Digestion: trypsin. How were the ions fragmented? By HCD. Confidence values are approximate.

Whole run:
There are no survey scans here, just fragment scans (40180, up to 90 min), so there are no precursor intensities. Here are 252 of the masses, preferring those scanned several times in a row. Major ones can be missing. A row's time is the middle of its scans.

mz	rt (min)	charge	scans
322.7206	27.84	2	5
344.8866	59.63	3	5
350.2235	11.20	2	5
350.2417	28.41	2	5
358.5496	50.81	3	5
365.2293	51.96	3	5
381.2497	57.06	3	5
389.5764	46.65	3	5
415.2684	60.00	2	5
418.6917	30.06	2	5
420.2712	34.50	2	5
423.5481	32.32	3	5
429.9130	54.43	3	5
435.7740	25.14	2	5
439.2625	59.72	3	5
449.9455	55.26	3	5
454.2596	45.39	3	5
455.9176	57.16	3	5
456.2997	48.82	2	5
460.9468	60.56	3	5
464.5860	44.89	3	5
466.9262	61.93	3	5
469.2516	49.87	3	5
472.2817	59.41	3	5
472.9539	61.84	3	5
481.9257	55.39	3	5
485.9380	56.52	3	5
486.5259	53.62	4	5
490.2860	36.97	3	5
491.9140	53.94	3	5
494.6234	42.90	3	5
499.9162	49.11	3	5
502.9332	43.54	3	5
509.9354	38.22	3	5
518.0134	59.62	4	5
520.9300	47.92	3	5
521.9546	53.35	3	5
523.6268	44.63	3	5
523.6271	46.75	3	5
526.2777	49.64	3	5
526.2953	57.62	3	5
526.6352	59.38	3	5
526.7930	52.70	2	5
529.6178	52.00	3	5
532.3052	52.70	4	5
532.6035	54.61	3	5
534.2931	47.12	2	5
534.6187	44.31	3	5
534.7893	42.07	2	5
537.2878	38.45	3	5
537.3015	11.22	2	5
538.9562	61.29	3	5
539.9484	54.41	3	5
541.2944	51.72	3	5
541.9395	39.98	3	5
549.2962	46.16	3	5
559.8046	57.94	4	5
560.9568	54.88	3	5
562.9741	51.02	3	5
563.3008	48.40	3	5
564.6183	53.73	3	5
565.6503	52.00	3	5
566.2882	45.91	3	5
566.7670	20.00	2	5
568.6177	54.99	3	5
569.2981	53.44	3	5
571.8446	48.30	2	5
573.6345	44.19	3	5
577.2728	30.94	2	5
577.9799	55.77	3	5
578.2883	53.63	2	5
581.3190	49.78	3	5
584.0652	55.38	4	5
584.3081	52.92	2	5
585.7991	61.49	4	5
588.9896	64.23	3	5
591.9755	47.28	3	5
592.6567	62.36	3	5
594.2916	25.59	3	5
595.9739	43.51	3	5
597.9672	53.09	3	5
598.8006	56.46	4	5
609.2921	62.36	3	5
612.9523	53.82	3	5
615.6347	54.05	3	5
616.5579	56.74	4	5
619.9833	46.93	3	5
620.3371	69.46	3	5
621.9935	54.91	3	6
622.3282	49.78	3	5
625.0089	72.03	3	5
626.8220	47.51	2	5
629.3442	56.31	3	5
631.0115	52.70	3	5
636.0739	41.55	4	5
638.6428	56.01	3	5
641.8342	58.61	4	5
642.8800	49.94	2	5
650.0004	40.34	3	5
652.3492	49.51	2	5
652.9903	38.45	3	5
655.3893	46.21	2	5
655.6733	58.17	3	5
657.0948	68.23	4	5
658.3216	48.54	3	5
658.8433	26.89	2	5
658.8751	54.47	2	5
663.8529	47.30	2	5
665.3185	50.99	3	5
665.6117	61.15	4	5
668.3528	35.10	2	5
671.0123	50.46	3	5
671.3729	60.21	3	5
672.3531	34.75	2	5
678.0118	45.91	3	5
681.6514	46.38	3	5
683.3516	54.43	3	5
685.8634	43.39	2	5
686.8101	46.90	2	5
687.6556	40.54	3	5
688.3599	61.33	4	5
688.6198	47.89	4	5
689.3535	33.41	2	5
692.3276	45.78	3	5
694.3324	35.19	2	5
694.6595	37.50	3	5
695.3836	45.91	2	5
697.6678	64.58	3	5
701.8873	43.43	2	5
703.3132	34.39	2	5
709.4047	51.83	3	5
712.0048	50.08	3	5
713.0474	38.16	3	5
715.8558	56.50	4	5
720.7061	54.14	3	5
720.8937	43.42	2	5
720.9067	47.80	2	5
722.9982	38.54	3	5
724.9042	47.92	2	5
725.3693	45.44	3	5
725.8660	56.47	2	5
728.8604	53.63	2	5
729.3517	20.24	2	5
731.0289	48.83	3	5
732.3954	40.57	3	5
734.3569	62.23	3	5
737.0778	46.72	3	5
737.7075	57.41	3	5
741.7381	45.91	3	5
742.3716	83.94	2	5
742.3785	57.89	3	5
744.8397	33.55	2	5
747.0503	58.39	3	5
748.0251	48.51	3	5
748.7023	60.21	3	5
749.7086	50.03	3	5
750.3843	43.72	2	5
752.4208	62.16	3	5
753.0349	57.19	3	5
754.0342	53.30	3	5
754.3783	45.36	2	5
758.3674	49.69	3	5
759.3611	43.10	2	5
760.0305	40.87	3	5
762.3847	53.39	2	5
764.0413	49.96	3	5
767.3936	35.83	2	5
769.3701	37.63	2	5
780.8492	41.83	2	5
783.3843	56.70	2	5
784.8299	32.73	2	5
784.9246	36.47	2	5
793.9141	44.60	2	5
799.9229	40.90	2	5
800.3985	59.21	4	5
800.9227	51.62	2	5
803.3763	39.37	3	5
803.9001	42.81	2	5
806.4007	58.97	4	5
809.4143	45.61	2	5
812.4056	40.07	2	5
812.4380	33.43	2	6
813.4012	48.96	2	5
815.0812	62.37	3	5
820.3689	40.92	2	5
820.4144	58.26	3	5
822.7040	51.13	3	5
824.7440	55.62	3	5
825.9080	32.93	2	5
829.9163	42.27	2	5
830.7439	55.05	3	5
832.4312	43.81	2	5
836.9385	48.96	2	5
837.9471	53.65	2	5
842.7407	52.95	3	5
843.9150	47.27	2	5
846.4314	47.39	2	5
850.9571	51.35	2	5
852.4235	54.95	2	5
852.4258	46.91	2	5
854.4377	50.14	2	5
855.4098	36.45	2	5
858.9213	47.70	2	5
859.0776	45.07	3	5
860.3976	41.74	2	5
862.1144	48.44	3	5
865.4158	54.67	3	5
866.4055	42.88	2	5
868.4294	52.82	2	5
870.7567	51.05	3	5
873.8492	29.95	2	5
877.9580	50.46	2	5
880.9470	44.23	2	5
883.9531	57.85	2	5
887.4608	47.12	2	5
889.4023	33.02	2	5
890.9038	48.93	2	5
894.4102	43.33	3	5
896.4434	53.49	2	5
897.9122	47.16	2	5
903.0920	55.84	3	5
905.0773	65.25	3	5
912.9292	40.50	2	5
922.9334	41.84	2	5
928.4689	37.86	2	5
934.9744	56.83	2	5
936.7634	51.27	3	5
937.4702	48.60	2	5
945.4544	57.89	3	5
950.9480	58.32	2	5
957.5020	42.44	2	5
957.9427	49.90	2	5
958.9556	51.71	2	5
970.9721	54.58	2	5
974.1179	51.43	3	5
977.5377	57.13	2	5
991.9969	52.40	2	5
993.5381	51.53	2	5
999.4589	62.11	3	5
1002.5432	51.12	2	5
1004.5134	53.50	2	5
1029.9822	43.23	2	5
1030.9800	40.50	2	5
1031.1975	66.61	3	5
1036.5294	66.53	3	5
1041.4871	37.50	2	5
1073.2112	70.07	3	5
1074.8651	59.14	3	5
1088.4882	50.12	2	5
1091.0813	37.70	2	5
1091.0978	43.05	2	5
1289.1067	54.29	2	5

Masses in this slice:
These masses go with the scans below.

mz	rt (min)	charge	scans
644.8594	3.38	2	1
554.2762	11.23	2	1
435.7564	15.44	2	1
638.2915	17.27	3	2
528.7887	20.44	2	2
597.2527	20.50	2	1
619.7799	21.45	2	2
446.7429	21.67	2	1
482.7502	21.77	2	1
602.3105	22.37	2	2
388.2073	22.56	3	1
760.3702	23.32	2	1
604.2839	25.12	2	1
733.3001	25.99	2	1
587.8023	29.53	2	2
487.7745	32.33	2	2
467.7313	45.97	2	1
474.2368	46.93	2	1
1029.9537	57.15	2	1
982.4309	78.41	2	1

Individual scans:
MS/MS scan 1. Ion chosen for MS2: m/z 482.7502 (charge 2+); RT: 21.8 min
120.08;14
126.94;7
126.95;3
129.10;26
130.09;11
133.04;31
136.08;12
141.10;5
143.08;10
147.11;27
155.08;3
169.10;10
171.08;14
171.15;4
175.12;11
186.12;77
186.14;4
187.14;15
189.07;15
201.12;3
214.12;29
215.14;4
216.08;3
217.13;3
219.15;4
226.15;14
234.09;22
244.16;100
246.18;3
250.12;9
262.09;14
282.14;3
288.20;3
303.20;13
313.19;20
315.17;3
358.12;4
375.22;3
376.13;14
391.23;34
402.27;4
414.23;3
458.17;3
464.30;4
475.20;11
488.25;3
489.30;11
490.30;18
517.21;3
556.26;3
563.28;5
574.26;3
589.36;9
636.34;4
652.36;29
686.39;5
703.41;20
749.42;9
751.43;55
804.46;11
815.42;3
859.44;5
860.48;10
Candidate: C[+57.0215]TNVVFPK (confidence 0.99)
Interpreted peaks: y2 244.16 | internal-NV-CO 186.12 | y3 391.23 | a1 133.04 | internal-NV 214.12 | y1 147.11 | y1-H2O 129.10 | a2 234.09 | y6 703.41 | internal-NVV 313.19 | y4 490.30 | b2 262.09 | immonium F 120.08 | y2-H2O 226.15 | b3 376.13 | y1-NH3 130.09 | y7 804.46 | b4 475.20 | y5 589.36 | y6-NH3 686.39 | b3-H2O 358.12 | internal-TNV 315.17 | b5 574.26 | b5-H2O 556.26 | b4-NH3 458.17

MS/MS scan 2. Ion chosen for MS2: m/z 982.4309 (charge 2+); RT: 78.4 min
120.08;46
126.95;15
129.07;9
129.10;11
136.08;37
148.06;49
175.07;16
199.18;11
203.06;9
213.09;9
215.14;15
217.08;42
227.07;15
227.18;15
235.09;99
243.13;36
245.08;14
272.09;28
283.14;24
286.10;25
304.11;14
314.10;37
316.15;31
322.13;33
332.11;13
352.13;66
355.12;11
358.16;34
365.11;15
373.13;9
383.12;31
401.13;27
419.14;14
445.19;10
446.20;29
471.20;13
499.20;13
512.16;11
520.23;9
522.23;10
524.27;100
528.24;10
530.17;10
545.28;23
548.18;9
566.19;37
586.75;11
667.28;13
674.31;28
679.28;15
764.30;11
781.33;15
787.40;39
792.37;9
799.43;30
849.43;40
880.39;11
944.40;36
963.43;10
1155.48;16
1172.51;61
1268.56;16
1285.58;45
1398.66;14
Candidate: FGM[+15.9949]FPANYVELIEDSSE (confidence 0.99)
Interpreted peaks: y2 235.09 | b3 352.13 | b10 1172.51 | y1 148.06 | immonium F 120.08 | b11 1285.58 | y2-H2O 217.08 | immonium Y 136.08 | internal-EDS-H2O 314.10 | y5 566.19 | internal-EL 243.13 | b8 944.40 | internal-IED 358.16 | y3 322.13 | internal-PANY 446.20 | internal-PANYVE 674.31 | internal-PAN 283.14 | b10-NH3 1155.48 | b11-NH3 1268.56 | internal-SS 175.07 | internal-LI 227.18 | y6 679.28 | b7 781.33 | internal-ED-H2O 227.07 | internal-EL-CO 215.14 | internal-ED 245.08 | b12 1398.66 | y4-H2O 419.14 | y3-H2O 304.11 | internal-EDS 332.11 | b4 499.20 | b6 667.28 | b7-NH3 764.30 | internal-LI-CO 199.18 | internal-IEDS 445.19 | y7 792.37 | internal-DS 203.06 | y5-H2O 548.18

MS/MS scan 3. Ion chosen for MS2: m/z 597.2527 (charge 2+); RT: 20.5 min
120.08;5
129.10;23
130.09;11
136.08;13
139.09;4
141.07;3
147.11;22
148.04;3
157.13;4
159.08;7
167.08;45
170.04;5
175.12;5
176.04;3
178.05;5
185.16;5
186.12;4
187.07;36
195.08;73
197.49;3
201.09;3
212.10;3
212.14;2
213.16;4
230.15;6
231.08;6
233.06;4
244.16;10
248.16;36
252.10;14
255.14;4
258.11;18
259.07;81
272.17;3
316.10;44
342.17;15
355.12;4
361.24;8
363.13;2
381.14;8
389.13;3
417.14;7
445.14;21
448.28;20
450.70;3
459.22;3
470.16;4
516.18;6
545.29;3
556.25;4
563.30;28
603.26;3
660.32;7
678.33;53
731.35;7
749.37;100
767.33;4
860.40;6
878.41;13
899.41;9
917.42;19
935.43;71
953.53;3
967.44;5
Candidate: [-17.0265]-QM[+15.9949]GEADDSLTK (confidence 0.99)
Interpreted peaks: y7 749.37 | b2 259.07 | b2-CH4SO 195.08 | y9 935.43 | y6 678.33 | b3 316.10 | internal-GE 187.07 | y2 248.16 | y5 563.30 | y1-H2O 129.10 | y1 147.11 | b4 445.14 | y4 448.28 | y9-H2O 917.42 | internal-GEA 258.11 | b3-CH4SO 252.10 | y8 878.41 | y1-NH3 130.09 | b4-CH4SO 381.14 | y3 361.24 | internal-GE-CO 159.08 | a4 417.14 | y7-H2O 731.35 | y6-H2O 660.32 | y8-H2O 860.40 | y2-H2O 230.15 | a2 231.08 | b5 516.18 | internal-EA 201.09 | y9-H2O²⁺ 459.22 | internal-ADDS 389.13 | y5-H2O 545.29

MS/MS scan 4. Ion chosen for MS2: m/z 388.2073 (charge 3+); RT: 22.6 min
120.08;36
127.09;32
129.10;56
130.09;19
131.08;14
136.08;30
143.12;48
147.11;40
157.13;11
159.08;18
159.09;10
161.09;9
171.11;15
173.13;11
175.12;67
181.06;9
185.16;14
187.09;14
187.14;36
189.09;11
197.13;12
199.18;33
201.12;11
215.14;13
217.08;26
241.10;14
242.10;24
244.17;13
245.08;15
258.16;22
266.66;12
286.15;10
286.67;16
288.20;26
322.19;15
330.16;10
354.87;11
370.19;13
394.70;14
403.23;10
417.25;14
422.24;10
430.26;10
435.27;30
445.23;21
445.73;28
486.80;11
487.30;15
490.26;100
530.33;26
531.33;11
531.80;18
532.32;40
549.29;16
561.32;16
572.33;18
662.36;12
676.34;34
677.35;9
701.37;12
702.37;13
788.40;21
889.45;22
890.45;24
Candidate: TGITSEHLFR via the M+2 peak (confidence 0.99)
Interpreted peaks: y1 175.12 | immonium F 120.08 | y3 435.27 | y7²⁺ M+1 445.73 | y7 M+1 890.45 | y7 889.45 | y6 788.40 | y7²⁺ 445.23 | y4 572.33 | b2 159.08 | y4²⁺ 286.67 | y2 322.19 | y6²⁺ 394.70 | a2 131.08 | y5 M+1 702.37 | a3 244.17 | y5 701.37

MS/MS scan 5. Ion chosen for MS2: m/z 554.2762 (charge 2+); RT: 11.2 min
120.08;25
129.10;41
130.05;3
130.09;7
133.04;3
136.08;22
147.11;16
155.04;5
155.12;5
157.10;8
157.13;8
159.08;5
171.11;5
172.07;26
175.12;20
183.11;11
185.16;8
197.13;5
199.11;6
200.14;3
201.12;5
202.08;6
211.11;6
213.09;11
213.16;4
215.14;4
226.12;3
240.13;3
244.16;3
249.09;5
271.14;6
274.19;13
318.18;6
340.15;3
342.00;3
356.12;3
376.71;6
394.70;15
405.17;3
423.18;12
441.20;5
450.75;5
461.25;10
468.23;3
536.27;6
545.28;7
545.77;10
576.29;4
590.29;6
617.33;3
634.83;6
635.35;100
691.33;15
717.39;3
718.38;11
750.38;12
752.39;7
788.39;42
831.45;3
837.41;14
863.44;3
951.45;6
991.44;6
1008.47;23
Candidate: VGNSDPTYVR (confidence 0.99)
Interpreted peaks: y5 635.35 | a2 129.10 | internal-GN 172.07 | y9 1008.47 | immonium Y 136.08 | y1 175.12 | y7 837.41 | y2 274.19 | y6 750.38 | internal-DP 213.09 | b2 157.10 | b3 271.14 | internal-NS 202.08 | y9-NH3 991.44 | y5²⁺ 318.18 | y8 951.45 | internal-PT 199.11 | internal-PT-CO 171.11

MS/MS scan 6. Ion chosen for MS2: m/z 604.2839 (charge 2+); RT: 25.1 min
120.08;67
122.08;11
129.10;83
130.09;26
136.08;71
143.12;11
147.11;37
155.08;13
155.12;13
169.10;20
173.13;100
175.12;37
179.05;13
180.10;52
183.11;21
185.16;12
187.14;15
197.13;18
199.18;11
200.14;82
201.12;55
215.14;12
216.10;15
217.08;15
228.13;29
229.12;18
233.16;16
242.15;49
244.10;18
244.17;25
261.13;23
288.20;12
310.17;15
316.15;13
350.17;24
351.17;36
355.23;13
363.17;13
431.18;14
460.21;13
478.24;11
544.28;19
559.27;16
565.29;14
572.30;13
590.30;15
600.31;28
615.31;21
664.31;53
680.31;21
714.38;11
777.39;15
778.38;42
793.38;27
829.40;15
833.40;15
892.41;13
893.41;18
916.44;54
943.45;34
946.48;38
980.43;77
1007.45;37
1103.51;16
Candidate: SIDDLGEGM[+15.9949]VR (confidence 0.50); alternatively SIDDIGEGM[+15.9949]VR (confidence 0.50)
Mass alone cannot separate the I and L versions.
Interpreted peaks under the best match: a2 173.13 | b2 201.12 | y6 664.31 | y9 1007.45 | y1 175.12 | y9-CH4SO 943.45 | y6-CH4SO 600.31 | b2-H2O 183.11 | y10-NH3 1103.51 | y7 777.39 | b4 431.18 | y8 892.41 | b3 316.15 | y4 478.24

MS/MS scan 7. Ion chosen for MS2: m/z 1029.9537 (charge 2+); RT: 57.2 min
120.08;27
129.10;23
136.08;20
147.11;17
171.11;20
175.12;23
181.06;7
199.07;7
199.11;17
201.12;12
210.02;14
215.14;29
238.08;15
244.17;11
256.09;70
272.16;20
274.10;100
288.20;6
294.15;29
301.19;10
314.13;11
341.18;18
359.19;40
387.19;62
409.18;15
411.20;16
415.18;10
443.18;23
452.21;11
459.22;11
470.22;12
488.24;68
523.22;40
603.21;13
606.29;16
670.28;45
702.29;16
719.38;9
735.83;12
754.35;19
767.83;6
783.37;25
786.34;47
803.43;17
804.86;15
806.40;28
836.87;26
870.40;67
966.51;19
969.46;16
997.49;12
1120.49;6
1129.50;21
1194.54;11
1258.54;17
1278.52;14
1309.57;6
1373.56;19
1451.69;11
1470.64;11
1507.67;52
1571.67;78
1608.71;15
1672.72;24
Candidate: [+42.0106]-SSGITPTDEC[+57.0215]VSLFNDM[+15.9949]K (confidence 0.99)
Interpreted peaks: b3 274.10 | y13 1571.67 | b3-H2O 256.09 | b5 488.24 | y7 870.40 | b4 387.19 | y13-CH4SO 1507.67 | y13²⁺ 786.34 | y5 670.28 | y4 523.22 | a4 359.19 | internal-IT 215.14 | y2 294.15 | y7-CH4SO 806.40 | immonium F 120.08 | y14²⁺ 836.87 | y6 783.37 | y14 1672.72 | y1-H2O 129.10 | internal-PTDE 443.18 | y9 1129.50 | internal-GI 171.11 | internal-GIT 272.16 | y11 1373.56 | y10 1258.54 | internal-TP 199.11 | y1 147.11 | y8 969.46 | y5-CH4SO 606.29 | y14-CH4SO²⁺ 804.86 | y3 409.18 | internal-PTDEC[+57.0215] 603.21 | b5-H2O 470.22 | internal-SL 201.12 | y10-CH4SO 1194.54 | internal-PTD 314.13 | y4-CH4SO 459.22 | internal-TPTD 415.18 | b2-H2O 199.07 | y11-CH4SO 1309.57

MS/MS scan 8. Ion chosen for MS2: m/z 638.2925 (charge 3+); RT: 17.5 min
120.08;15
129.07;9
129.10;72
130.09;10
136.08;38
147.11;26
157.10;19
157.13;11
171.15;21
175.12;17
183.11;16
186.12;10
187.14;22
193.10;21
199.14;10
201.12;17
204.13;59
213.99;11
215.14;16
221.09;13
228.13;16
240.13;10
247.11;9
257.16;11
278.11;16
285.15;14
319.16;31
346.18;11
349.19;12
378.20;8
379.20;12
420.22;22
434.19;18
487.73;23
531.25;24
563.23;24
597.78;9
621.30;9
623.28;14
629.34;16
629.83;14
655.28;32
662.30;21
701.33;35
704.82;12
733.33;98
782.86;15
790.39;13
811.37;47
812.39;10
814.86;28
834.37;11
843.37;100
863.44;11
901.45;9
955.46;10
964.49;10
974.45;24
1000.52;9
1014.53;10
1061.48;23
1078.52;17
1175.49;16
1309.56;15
Candidate: AGVGYGVDEM[+15.9949]QKVEDDGK (confidence 0.99)
Interpreted peaks: y15²⁺ 843.37 | y13²⁺ 733.33 | y1-H2O 129.10 | y2 204.13 | y15-CH4SO²⁺ 811.37 | immonium Y 136.08 | b8-H2O 701.33 | y11²⁺ 655.28 | y3 319.16 | y14²⁺ 814.86 | y1 147.11 | y5 563.23 | internal-GY-CO 193.10 | y6 662.30 | internal-GV 157.10 | y4 434.19 | internal-GYG 278.11 | b3 228.13 | y11 1309.56 | y14-CH4SO²⁺ 782.86 | b4 285.15 | y11-CH4SO²⁺ 623.28 | internal-GY 221.09 | y7 790.39 | y12²⁺ 704.82 | a4 257.16 | y15-H2O²⁺ 834.37 | y1-NH3 130.09 | y2-H2O 186.12 | b2 129.07 | y10²⁺ 597.78

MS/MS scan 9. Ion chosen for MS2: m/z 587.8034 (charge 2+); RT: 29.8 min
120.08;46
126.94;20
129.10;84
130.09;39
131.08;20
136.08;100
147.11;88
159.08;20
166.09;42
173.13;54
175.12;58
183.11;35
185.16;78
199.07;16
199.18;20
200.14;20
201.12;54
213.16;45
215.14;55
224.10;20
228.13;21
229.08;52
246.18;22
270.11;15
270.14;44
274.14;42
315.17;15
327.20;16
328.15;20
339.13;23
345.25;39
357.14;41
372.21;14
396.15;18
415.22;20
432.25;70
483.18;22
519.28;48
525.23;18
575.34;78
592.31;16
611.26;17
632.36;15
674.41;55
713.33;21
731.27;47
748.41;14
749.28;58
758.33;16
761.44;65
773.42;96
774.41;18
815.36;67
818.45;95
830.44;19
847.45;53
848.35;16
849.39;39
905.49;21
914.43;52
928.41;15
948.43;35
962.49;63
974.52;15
Candidate: [-17.0265]-QSASGSVTEVVK (confidence 0.99)
Interpreted peaks: y8 818.45 | y1 147.11 | y1-H2O 129.10 | y5 575.34 | y7 761.44 | y6 674.41 | b4 357.14 | y3 345.25 | y1-NH3 130.09 | b4-H2O 339.13 | y2 246.18 | b6-H2O 483.18 | y9 905.49 | b5-H2O 396.15 | b2 199.07 | b3 270.11 | y7-H2O²⁺ 372.21
Probable co-eluting peptide: DRM[+15.9949]DQSVVGFDYEGK [z=3] - y5 611.26 | y6 758.33 | y7 815.36 | y8 914.43

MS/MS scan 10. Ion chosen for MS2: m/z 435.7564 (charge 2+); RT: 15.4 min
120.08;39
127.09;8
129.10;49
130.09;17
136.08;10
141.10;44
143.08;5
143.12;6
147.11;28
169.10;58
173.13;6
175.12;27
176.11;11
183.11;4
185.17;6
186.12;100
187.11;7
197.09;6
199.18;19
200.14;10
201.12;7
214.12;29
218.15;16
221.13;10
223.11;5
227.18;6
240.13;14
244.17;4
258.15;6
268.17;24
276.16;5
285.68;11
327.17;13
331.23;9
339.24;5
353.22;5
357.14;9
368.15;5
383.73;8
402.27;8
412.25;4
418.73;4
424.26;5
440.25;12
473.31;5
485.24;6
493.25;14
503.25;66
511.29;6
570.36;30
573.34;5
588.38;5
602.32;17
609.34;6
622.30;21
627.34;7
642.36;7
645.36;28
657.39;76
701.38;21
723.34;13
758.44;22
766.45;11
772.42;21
Candidate: NVSPAALAK (confidence 0.98)
Interpreted peaks: a2 186.12 | y7 657.39 | y1-H2O 129.10 | y6 570.36 | b2 214.12 | y1 147.11 | y1-NH3 130.09 | y2 218.15 | internal-PAA 240.13 | internal-SPAA 327.17 | y6²⁺ 285.68 | y2-H2O 200.14 | y3 331.23 | y4 402.27 | y2-NH3 201.12 | b2-NH3 197.09 | internal-PAAL 353.22 | y5 473.31

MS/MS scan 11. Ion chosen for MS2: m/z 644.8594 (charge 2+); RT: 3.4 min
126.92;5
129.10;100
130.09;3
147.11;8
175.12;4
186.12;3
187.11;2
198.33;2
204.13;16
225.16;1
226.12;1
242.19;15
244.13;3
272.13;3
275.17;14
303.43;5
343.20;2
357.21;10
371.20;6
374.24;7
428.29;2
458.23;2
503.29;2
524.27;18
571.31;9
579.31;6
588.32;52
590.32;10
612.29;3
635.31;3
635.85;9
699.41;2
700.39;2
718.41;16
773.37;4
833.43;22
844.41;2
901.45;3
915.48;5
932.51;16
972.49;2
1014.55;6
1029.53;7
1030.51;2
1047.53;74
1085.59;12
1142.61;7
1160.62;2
Candidate: not identified

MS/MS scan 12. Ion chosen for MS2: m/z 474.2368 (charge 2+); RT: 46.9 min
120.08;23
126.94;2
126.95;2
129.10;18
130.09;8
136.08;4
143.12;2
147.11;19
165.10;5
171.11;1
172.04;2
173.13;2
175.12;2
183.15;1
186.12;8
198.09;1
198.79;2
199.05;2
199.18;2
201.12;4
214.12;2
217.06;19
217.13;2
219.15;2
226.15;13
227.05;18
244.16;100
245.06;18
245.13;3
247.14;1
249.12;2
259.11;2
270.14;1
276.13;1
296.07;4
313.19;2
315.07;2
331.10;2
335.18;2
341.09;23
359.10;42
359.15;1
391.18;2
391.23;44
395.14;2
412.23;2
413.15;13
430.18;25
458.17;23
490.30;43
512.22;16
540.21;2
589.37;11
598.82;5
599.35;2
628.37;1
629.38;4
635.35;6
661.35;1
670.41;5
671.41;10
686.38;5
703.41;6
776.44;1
Compared with scan 1, the neutral mass is about 17.03 Da lighter. Recurring here: scan 1's y1, y2, y3, y4, y5 and y6. Moved by the same mass: scan 1's b2 to 245.06, b3 to 359.10, b4 to 458.17.
Candidate: C[+39.9949]TNVVFPK (confidence 0.75); alternatively another sequence or form (confidence 0.25)
Interpreted peaks: y2 244.16 | y3 391.23 | y4 490.30 | b3 359.10 | a4 430.18 | b3-H2O 341.09 | immonium F 120.08 | b4 458.17 | y1 147.11 | a2 217.06 | y1-H2O 129.10 | b2 245.06 | b2-H2O 227.05 | y2-H2O 226.15 | y5 589.37 | internal-NV-CO 186.12 | y1-NH3 130.09 | y6 703.41 | y6-NH3 686.38 | internal-FP 245.13 | internal-NV 214.12 | a3 331.10 | internal-FP-CO 217.13 | internal-NVV 313.19 | internal-VF-CO 219.15 | b5-NH3 540.21 | internal-VF 247.14

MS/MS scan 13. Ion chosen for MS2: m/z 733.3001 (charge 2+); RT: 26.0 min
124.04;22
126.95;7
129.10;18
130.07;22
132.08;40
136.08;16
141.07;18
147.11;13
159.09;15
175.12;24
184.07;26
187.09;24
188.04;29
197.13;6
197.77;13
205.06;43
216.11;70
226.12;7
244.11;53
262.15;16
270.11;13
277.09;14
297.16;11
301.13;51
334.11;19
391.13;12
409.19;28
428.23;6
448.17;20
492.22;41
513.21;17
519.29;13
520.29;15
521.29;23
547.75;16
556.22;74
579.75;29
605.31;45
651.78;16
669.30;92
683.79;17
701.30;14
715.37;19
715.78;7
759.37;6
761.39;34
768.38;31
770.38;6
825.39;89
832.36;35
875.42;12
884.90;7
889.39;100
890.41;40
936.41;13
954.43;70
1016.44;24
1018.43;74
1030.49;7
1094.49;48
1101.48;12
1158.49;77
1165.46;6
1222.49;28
Candidate: GWGM[+15.9949]EGYIMM[+31.9898]SR (confidence 0.60); alternatively GWGM[+15.9949]EGYIM[+31.9898]MSR (confidence 0.30)
The fragments leave the site open.
Interpreted peaks under the best match: y7 889.39 | y5 669.30 | y10-CH4SO 1158.49 | y4 556.22 | y8 1018.43 | a2 216.11 | b2 244.11 | b3 301.13 | y6 832.36 | y10 1222.49 | y1 175.12 | b4 448.17 | internal-GM[+15.9949]E 334.11 | b5-CH4SO 513.21 | y2 262.15 | immonium Y 136.08 | immonium W 159.09 | parent-CH4SO²⁺ 701.30 | y9 1165.46

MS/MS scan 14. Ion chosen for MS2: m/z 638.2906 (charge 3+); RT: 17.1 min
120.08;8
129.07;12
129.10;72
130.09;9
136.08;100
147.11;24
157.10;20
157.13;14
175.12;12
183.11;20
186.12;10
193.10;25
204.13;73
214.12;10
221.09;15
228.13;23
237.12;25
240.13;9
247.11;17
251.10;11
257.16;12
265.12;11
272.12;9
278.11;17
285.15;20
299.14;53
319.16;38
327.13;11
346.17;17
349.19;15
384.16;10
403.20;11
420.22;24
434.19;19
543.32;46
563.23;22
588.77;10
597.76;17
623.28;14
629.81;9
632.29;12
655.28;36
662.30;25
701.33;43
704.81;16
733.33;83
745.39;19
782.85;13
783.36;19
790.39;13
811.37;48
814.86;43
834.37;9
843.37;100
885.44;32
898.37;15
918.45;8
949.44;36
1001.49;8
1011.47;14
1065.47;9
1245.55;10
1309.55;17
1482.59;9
The same precursor as scan 8 and at about the same time. Shared peaks include scan 8's y7, y10²⁺, y11, y11²⁺, y12²⁺, y13²⁺, y14²⁺ and y15²⁺.
Candidate: AGVGYGVDEM[+15.9949]QKVEDDGK (confidence 0.99)
Interpreted peaks: immonium Y 136.08 | y15²⁺ 843.37 | y13²⁺ 733.33 | y2 204.13 | y1-H2O 129.10 | y15-CH4SO²⁺ 811.37 | y14²⁺ 814.86 | b8-H2O 701.33 | y3 319.16 | y11²⁺ 655.28 | internal-GY-CO 193.10 | y6 662.30 | y1 147.11 | b3 228.13 | y5 563.23 | b4 285.15 | internal-GV 157.10 | y4 434.19 | y11 1309.55 | y10²⁺ 597.76 | internal-GYG 278.11 | y12²⁺ 704.81 | internal-GY 221.09 | y11-CH4SO²⁺ 623.28 | y7 790.39 | b2 129.07 | a4 257.16 | parent-H2O³⁺ 632.29 | y11-CH4SO 1245.55 | y10-H2O²⁺ 588.77 | internal-GVG 214.12 | y2-H2O 186.12 | internal-GVD 272.12 | y1-NH3 130.09 | y9 1065.47 | y15-H2O²⁺ 834.37 | y8 918.45 | y9-CH4SO 1001.49

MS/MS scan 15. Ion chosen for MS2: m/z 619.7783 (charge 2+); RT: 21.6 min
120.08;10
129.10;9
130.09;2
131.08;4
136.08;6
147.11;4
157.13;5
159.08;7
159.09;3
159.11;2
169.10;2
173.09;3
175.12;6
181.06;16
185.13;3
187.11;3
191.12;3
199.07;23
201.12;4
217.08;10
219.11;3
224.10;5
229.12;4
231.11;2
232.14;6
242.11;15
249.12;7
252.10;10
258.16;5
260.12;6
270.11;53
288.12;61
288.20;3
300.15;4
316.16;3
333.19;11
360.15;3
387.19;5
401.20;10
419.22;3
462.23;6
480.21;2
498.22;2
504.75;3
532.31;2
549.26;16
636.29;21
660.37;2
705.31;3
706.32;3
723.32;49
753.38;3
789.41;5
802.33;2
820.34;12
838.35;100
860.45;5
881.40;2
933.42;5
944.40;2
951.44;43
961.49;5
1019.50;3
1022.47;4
Candidate: [+42.0106]-SSALDSSSETGR (confidence 0.99)
Interpreted peaks: y8 838.35 | b3 288.12 | b3-H2O 270.11 | y7 723.32 | y9 951.44 | b2-H2O 199.07 | y6 636.29 | y5 549.26 | y8-H2O 820.34 | y3 333.19 | b4 401.20 | b2 217.08 | internal-SA 159.08 | y2 232.14 | y4 462.23 | y1 175.12 | a3 260.12 | y9-H2O 933.42 | internal-AL-CO 157.13 | internal-SALD 387.19 | internal-SA-CO 131.08 | y10 1022.47 | internal-LD-CO 201.12 | internal-ALD 300.15 | internal-LD 229.12 | internal-AL 185.13 | y7-H2O 705.31 | b5-H2O 498.22

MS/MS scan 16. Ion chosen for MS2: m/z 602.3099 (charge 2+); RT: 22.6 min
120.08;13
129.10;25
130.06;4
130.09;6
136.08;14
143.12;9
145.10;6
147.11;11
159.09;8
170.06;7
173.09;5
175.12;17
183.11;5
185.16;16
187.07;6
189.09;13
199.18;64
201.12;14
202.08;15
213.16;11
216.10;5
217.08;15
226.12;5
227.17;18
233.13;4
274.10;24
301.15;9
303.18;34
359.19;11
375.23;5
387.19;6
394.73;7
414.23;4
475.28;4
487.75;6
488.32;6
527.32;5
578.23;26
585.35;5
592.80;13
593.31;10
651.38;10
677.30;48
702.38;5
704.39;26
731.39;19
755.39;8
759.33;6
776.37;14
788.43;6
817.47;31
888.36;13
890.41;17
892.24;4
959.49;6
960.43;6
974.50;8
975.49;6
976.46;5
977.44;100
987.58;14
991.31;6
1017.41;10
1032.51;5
Candidate: LISNVVC[+57.0215]DQR (confidence 0.99)
Interpreted peaks: y8 977.44 | a2 199.18 | y5 677.30 | y2 303.18 | y4 578.23 | b2 227.17 | y1 175.12 | y7 890.41 | internal-SN 202.08 | internal-IS 201.12 | y6 776.37 | parent-H2O²⁺ 593.31 | internal-SNV 301.15 | internal-IS-H2O 183.11 | b5 527.32 | internal-ISNV 414.23

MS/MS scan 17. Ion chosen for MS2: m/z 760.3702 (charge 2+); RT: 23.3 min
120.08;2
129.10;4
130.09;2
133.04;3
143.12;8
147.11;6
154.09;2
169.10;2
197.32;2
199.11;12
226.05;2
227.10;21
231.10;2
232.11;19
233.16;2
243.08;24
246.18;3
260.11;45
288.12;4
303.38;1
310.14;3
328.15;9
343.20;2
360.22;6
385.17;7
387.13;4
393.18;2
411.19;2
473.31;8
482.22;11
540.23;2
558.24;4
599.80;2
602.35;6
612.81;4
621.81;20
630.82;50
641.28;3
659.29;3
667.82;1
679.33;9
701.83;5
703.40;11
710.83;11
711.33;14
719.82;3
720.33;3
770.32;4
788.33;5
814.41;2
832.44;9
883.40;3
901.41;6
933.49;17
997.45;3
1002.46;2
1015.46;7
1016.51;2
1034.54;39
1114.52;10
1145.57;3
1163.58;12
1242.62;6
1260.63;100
Candidate: VC[+57.0215]PETTETELNVK (confidence 0.99)
Interpreted peaks: y11 1260.63 | y11²⁺ 630.82 | b2 260.11 | y9 1034.54 | internal-PE 227.10 | y11-H2O²⁺ 621.81 | a2 232.11 | y8 933.49 | y12²⁺ M+1 711.33 | internal-PE-CO 199.11 | y10 1163.58 | y6 703.40 | y12²⁺ 710.83 | y7 832.44 | internal-PET 328.15 | y4 473.31 | y1 147.11 | y11-H2O 1242.62 | y3 360.22 | y5 602.35 | y12-H2O²⁺ 701.83 | internal-PETTE 558.24 | y1-H2O 129.10 | internal-C[+57.0215]PE 387.13 | y2 246.18 | internal-PET-H2O 310.14 | immonium C(cam) 133.04 | y10-H2O 1145.57 | internal-PETTET 659.29 | y1-NH3 130.09 | internal-ET 231.10 | y3-NH3 343.20

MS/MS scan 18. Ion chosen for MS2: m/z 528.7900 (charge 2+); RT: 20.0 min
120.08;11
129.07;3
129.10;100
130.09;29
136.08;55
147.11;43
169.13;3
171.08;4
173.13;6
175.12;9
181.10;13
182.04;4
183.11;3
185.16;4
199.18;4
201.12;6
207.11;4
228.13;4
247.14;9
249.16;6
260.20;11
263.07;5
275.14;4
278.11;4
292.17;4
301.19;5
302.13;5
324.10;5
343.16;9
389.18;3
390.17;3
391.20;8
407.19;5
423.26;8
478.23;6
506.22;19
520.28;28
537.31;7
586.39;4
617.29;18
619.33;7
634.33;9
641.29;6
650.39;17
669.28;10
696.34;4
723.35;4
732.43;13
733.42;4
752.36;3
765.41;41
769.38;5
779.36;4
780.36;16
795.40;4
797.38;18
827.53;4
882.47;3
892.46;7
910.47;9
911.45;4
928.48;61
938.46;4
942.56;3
Candidate: KYDLNYIK (confidence 0.99)
Interpreted peaks: y1-H2O 129.10 | y7 928.48 | immonium Y 136.08 | y1 147.11 | y6 765.41 | y1-NH3 130.09 | b4 520.28 | internal-YDLN 506.22 | b5-NH3 617.29 | b6 797.38 | y5 650.39 | b6-NH3 780.36 | y2 260.20 | b7 910.47 | internal-DLN 343.16 | b5 634.33 | y3 423.26 | internal-LNY 391.20 | b7-H2O 892.46 | a6 769.38 | b3 407.19 | b2-NH3 275.14 | internal-LN 228.13 | internal-NY 278.11 | b6-H2O 779.36 | y7-NH3 911.45 | b2 292.17 | b3-H2O 389.18 | b3-NH3 390.17 | a7 882.47

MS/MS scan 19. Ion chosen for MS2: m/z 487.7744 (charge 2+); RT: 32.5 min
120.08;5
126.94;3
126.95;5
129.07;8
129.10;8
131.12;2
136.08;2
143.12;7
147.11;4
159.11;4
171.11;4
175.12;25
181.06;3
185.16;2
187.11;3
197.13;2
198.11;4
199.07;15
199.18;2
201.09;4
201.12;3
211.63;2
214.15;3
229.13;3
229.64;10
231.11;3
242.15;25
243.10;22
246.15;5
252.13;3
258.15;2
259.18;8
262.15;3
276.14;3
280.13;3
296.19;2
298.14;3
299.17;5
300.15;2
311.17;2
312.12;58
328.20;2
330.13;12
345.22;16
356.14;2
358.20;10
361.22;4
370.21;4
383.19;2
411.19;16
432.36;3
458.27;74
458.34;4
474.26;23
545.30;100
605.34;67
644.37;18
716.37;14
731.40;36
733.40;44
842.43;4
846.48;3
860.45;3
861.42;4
Candidate: AGLQFPVSR (confidence 0.99)
Interpreted peaks: y4 458.27 | y5 605.34 | y6 733.40 | b3 242.15 | y1 175.12 | y6-NH3 716.37 | y4²⁺ 229.64 | y6-H2O²⁺ 358.20 | b2 129.07 | immonium F 120.08 | internal-GLQ 299.17 | y3 361.22 | b4 370.21 | y2 262.15 | a3 214.15 | y7 846.48

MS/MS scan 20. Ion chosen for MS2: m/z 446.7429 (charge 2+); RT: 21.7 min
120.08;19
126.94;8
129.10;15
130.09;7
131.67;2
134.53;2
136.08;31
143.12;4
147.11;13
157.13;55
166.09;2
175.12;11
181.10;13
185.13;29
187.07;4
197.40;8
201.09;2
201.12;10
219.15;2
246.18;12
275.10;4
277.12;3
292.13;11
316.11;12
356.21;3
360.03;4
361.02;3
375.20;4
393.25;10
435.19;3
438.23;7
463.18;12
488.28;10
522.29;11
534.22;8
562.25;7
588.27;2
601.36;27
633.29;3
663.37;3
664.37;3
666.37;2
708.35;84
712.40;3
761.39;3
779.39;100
Candidate: IAGEEFVK (confidence 0.99)
Interpreted peaks: y7 779.39 | y6 708.35 | a2 157.13 | b2 185.13 | immonium F 120.08 | y1-H2O 129.10 | y1 147.11 | internal-GEEF 463.18 | y2 246.18 | internal-GEE 316.11 | y4 522.29 | y3 393.25 | y1-NH3 130.09 | internal-GE 187.07 | internal-EF 277.12

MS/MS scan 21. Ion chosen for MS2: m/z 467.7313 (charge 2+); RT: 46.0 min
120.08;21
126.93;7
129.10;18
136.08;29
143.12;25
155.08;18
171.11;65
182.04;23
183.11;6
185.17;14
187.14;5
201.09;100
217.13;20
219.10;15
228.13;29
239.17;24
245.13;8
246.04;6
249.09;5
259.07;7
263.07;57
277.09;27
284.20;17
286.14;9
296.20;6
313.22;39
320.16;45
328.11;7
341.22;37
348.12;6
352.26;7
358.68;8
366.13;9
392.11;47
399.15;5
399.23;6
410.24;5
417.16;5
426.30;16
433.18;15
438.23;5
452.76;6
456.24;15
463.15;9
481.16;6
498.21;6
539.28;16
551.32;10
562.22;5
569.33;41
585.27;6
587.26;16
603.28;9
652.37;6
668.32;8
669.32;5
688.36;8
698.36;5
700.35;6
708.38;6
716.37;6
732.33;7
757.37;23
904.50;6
Candidate: IGLGLDM[+15.9949]EA (confidence 0.99)
Interpreted peaks: y2-H2O 201.09 | b2 171.11 | internal-DM[+15.9949]E 392.11 | b6 569.33 | a4 313.22 | b4 341.22 | internal-GLG 228.13 | a2 143.12 | y8-CH4SO 757.37 | b3 284.20 | y6-CH4SO 587.26 | y2 219.10 | internal-GLDM[+15.9949] 433.18 | b6-H2O 551.32 | internal-GLD 286.14 | y3 366.13 | y4-H2O 463.15 | b7 716.37 | b7-CH4SO 652.37 | y3-H2O 348.12 | y4 481.16 | y7-CH4SO 700.35 | b7-H2O 698.36 | y4-CH4SO 417.16

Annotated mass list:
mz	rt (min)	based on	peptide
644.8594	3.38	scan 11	no label
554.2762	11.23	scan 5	VGNSDPTYVR
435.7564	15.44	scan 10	NVSPAALAK
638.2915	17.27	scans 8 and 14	AGVGYGVDEM[+15.9949]QKVEDDGK
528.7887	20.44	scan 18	KYDLNYIK
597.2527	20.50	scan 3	[-17.0265]-QM[+15.9949]GEADDSLTK
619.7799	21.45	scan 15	[+42.0106]-SSALDSSSETGR
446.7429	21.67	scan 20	IAGEEFVK
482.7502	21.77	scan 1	C[+57.0215]TNVVFPK
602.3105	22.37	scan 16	LISNVVC[+57.0215]DQR
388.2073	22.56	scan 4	TGITSEHLFR via the M+2 peak
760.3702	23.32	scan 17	VC[+57.0215]PETTETELNVK
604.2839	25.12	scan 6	SIDDLGEGM[+15.9949]VR (I or L uncertain)
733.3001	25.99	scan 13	GWGM[+15.9949]EGYIMM[+31.9898]SR (site uncertain)
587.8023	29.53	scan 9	[-17.0265]-QSASGSVTEVVK
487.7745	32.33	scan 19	AGLQFPVSR
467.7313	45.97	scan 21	IGLGLDM[+15.9949]EA
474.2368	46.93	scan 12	C[+39.9949]TNVVFPK (uncertain)
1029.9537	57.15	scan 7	[+42.0106]-SSGITPTDEC[+57.0215]VSLFNDM[+15.9949]K
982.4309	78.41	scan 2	FGM[+15.9949]FPANYVELIEDSSE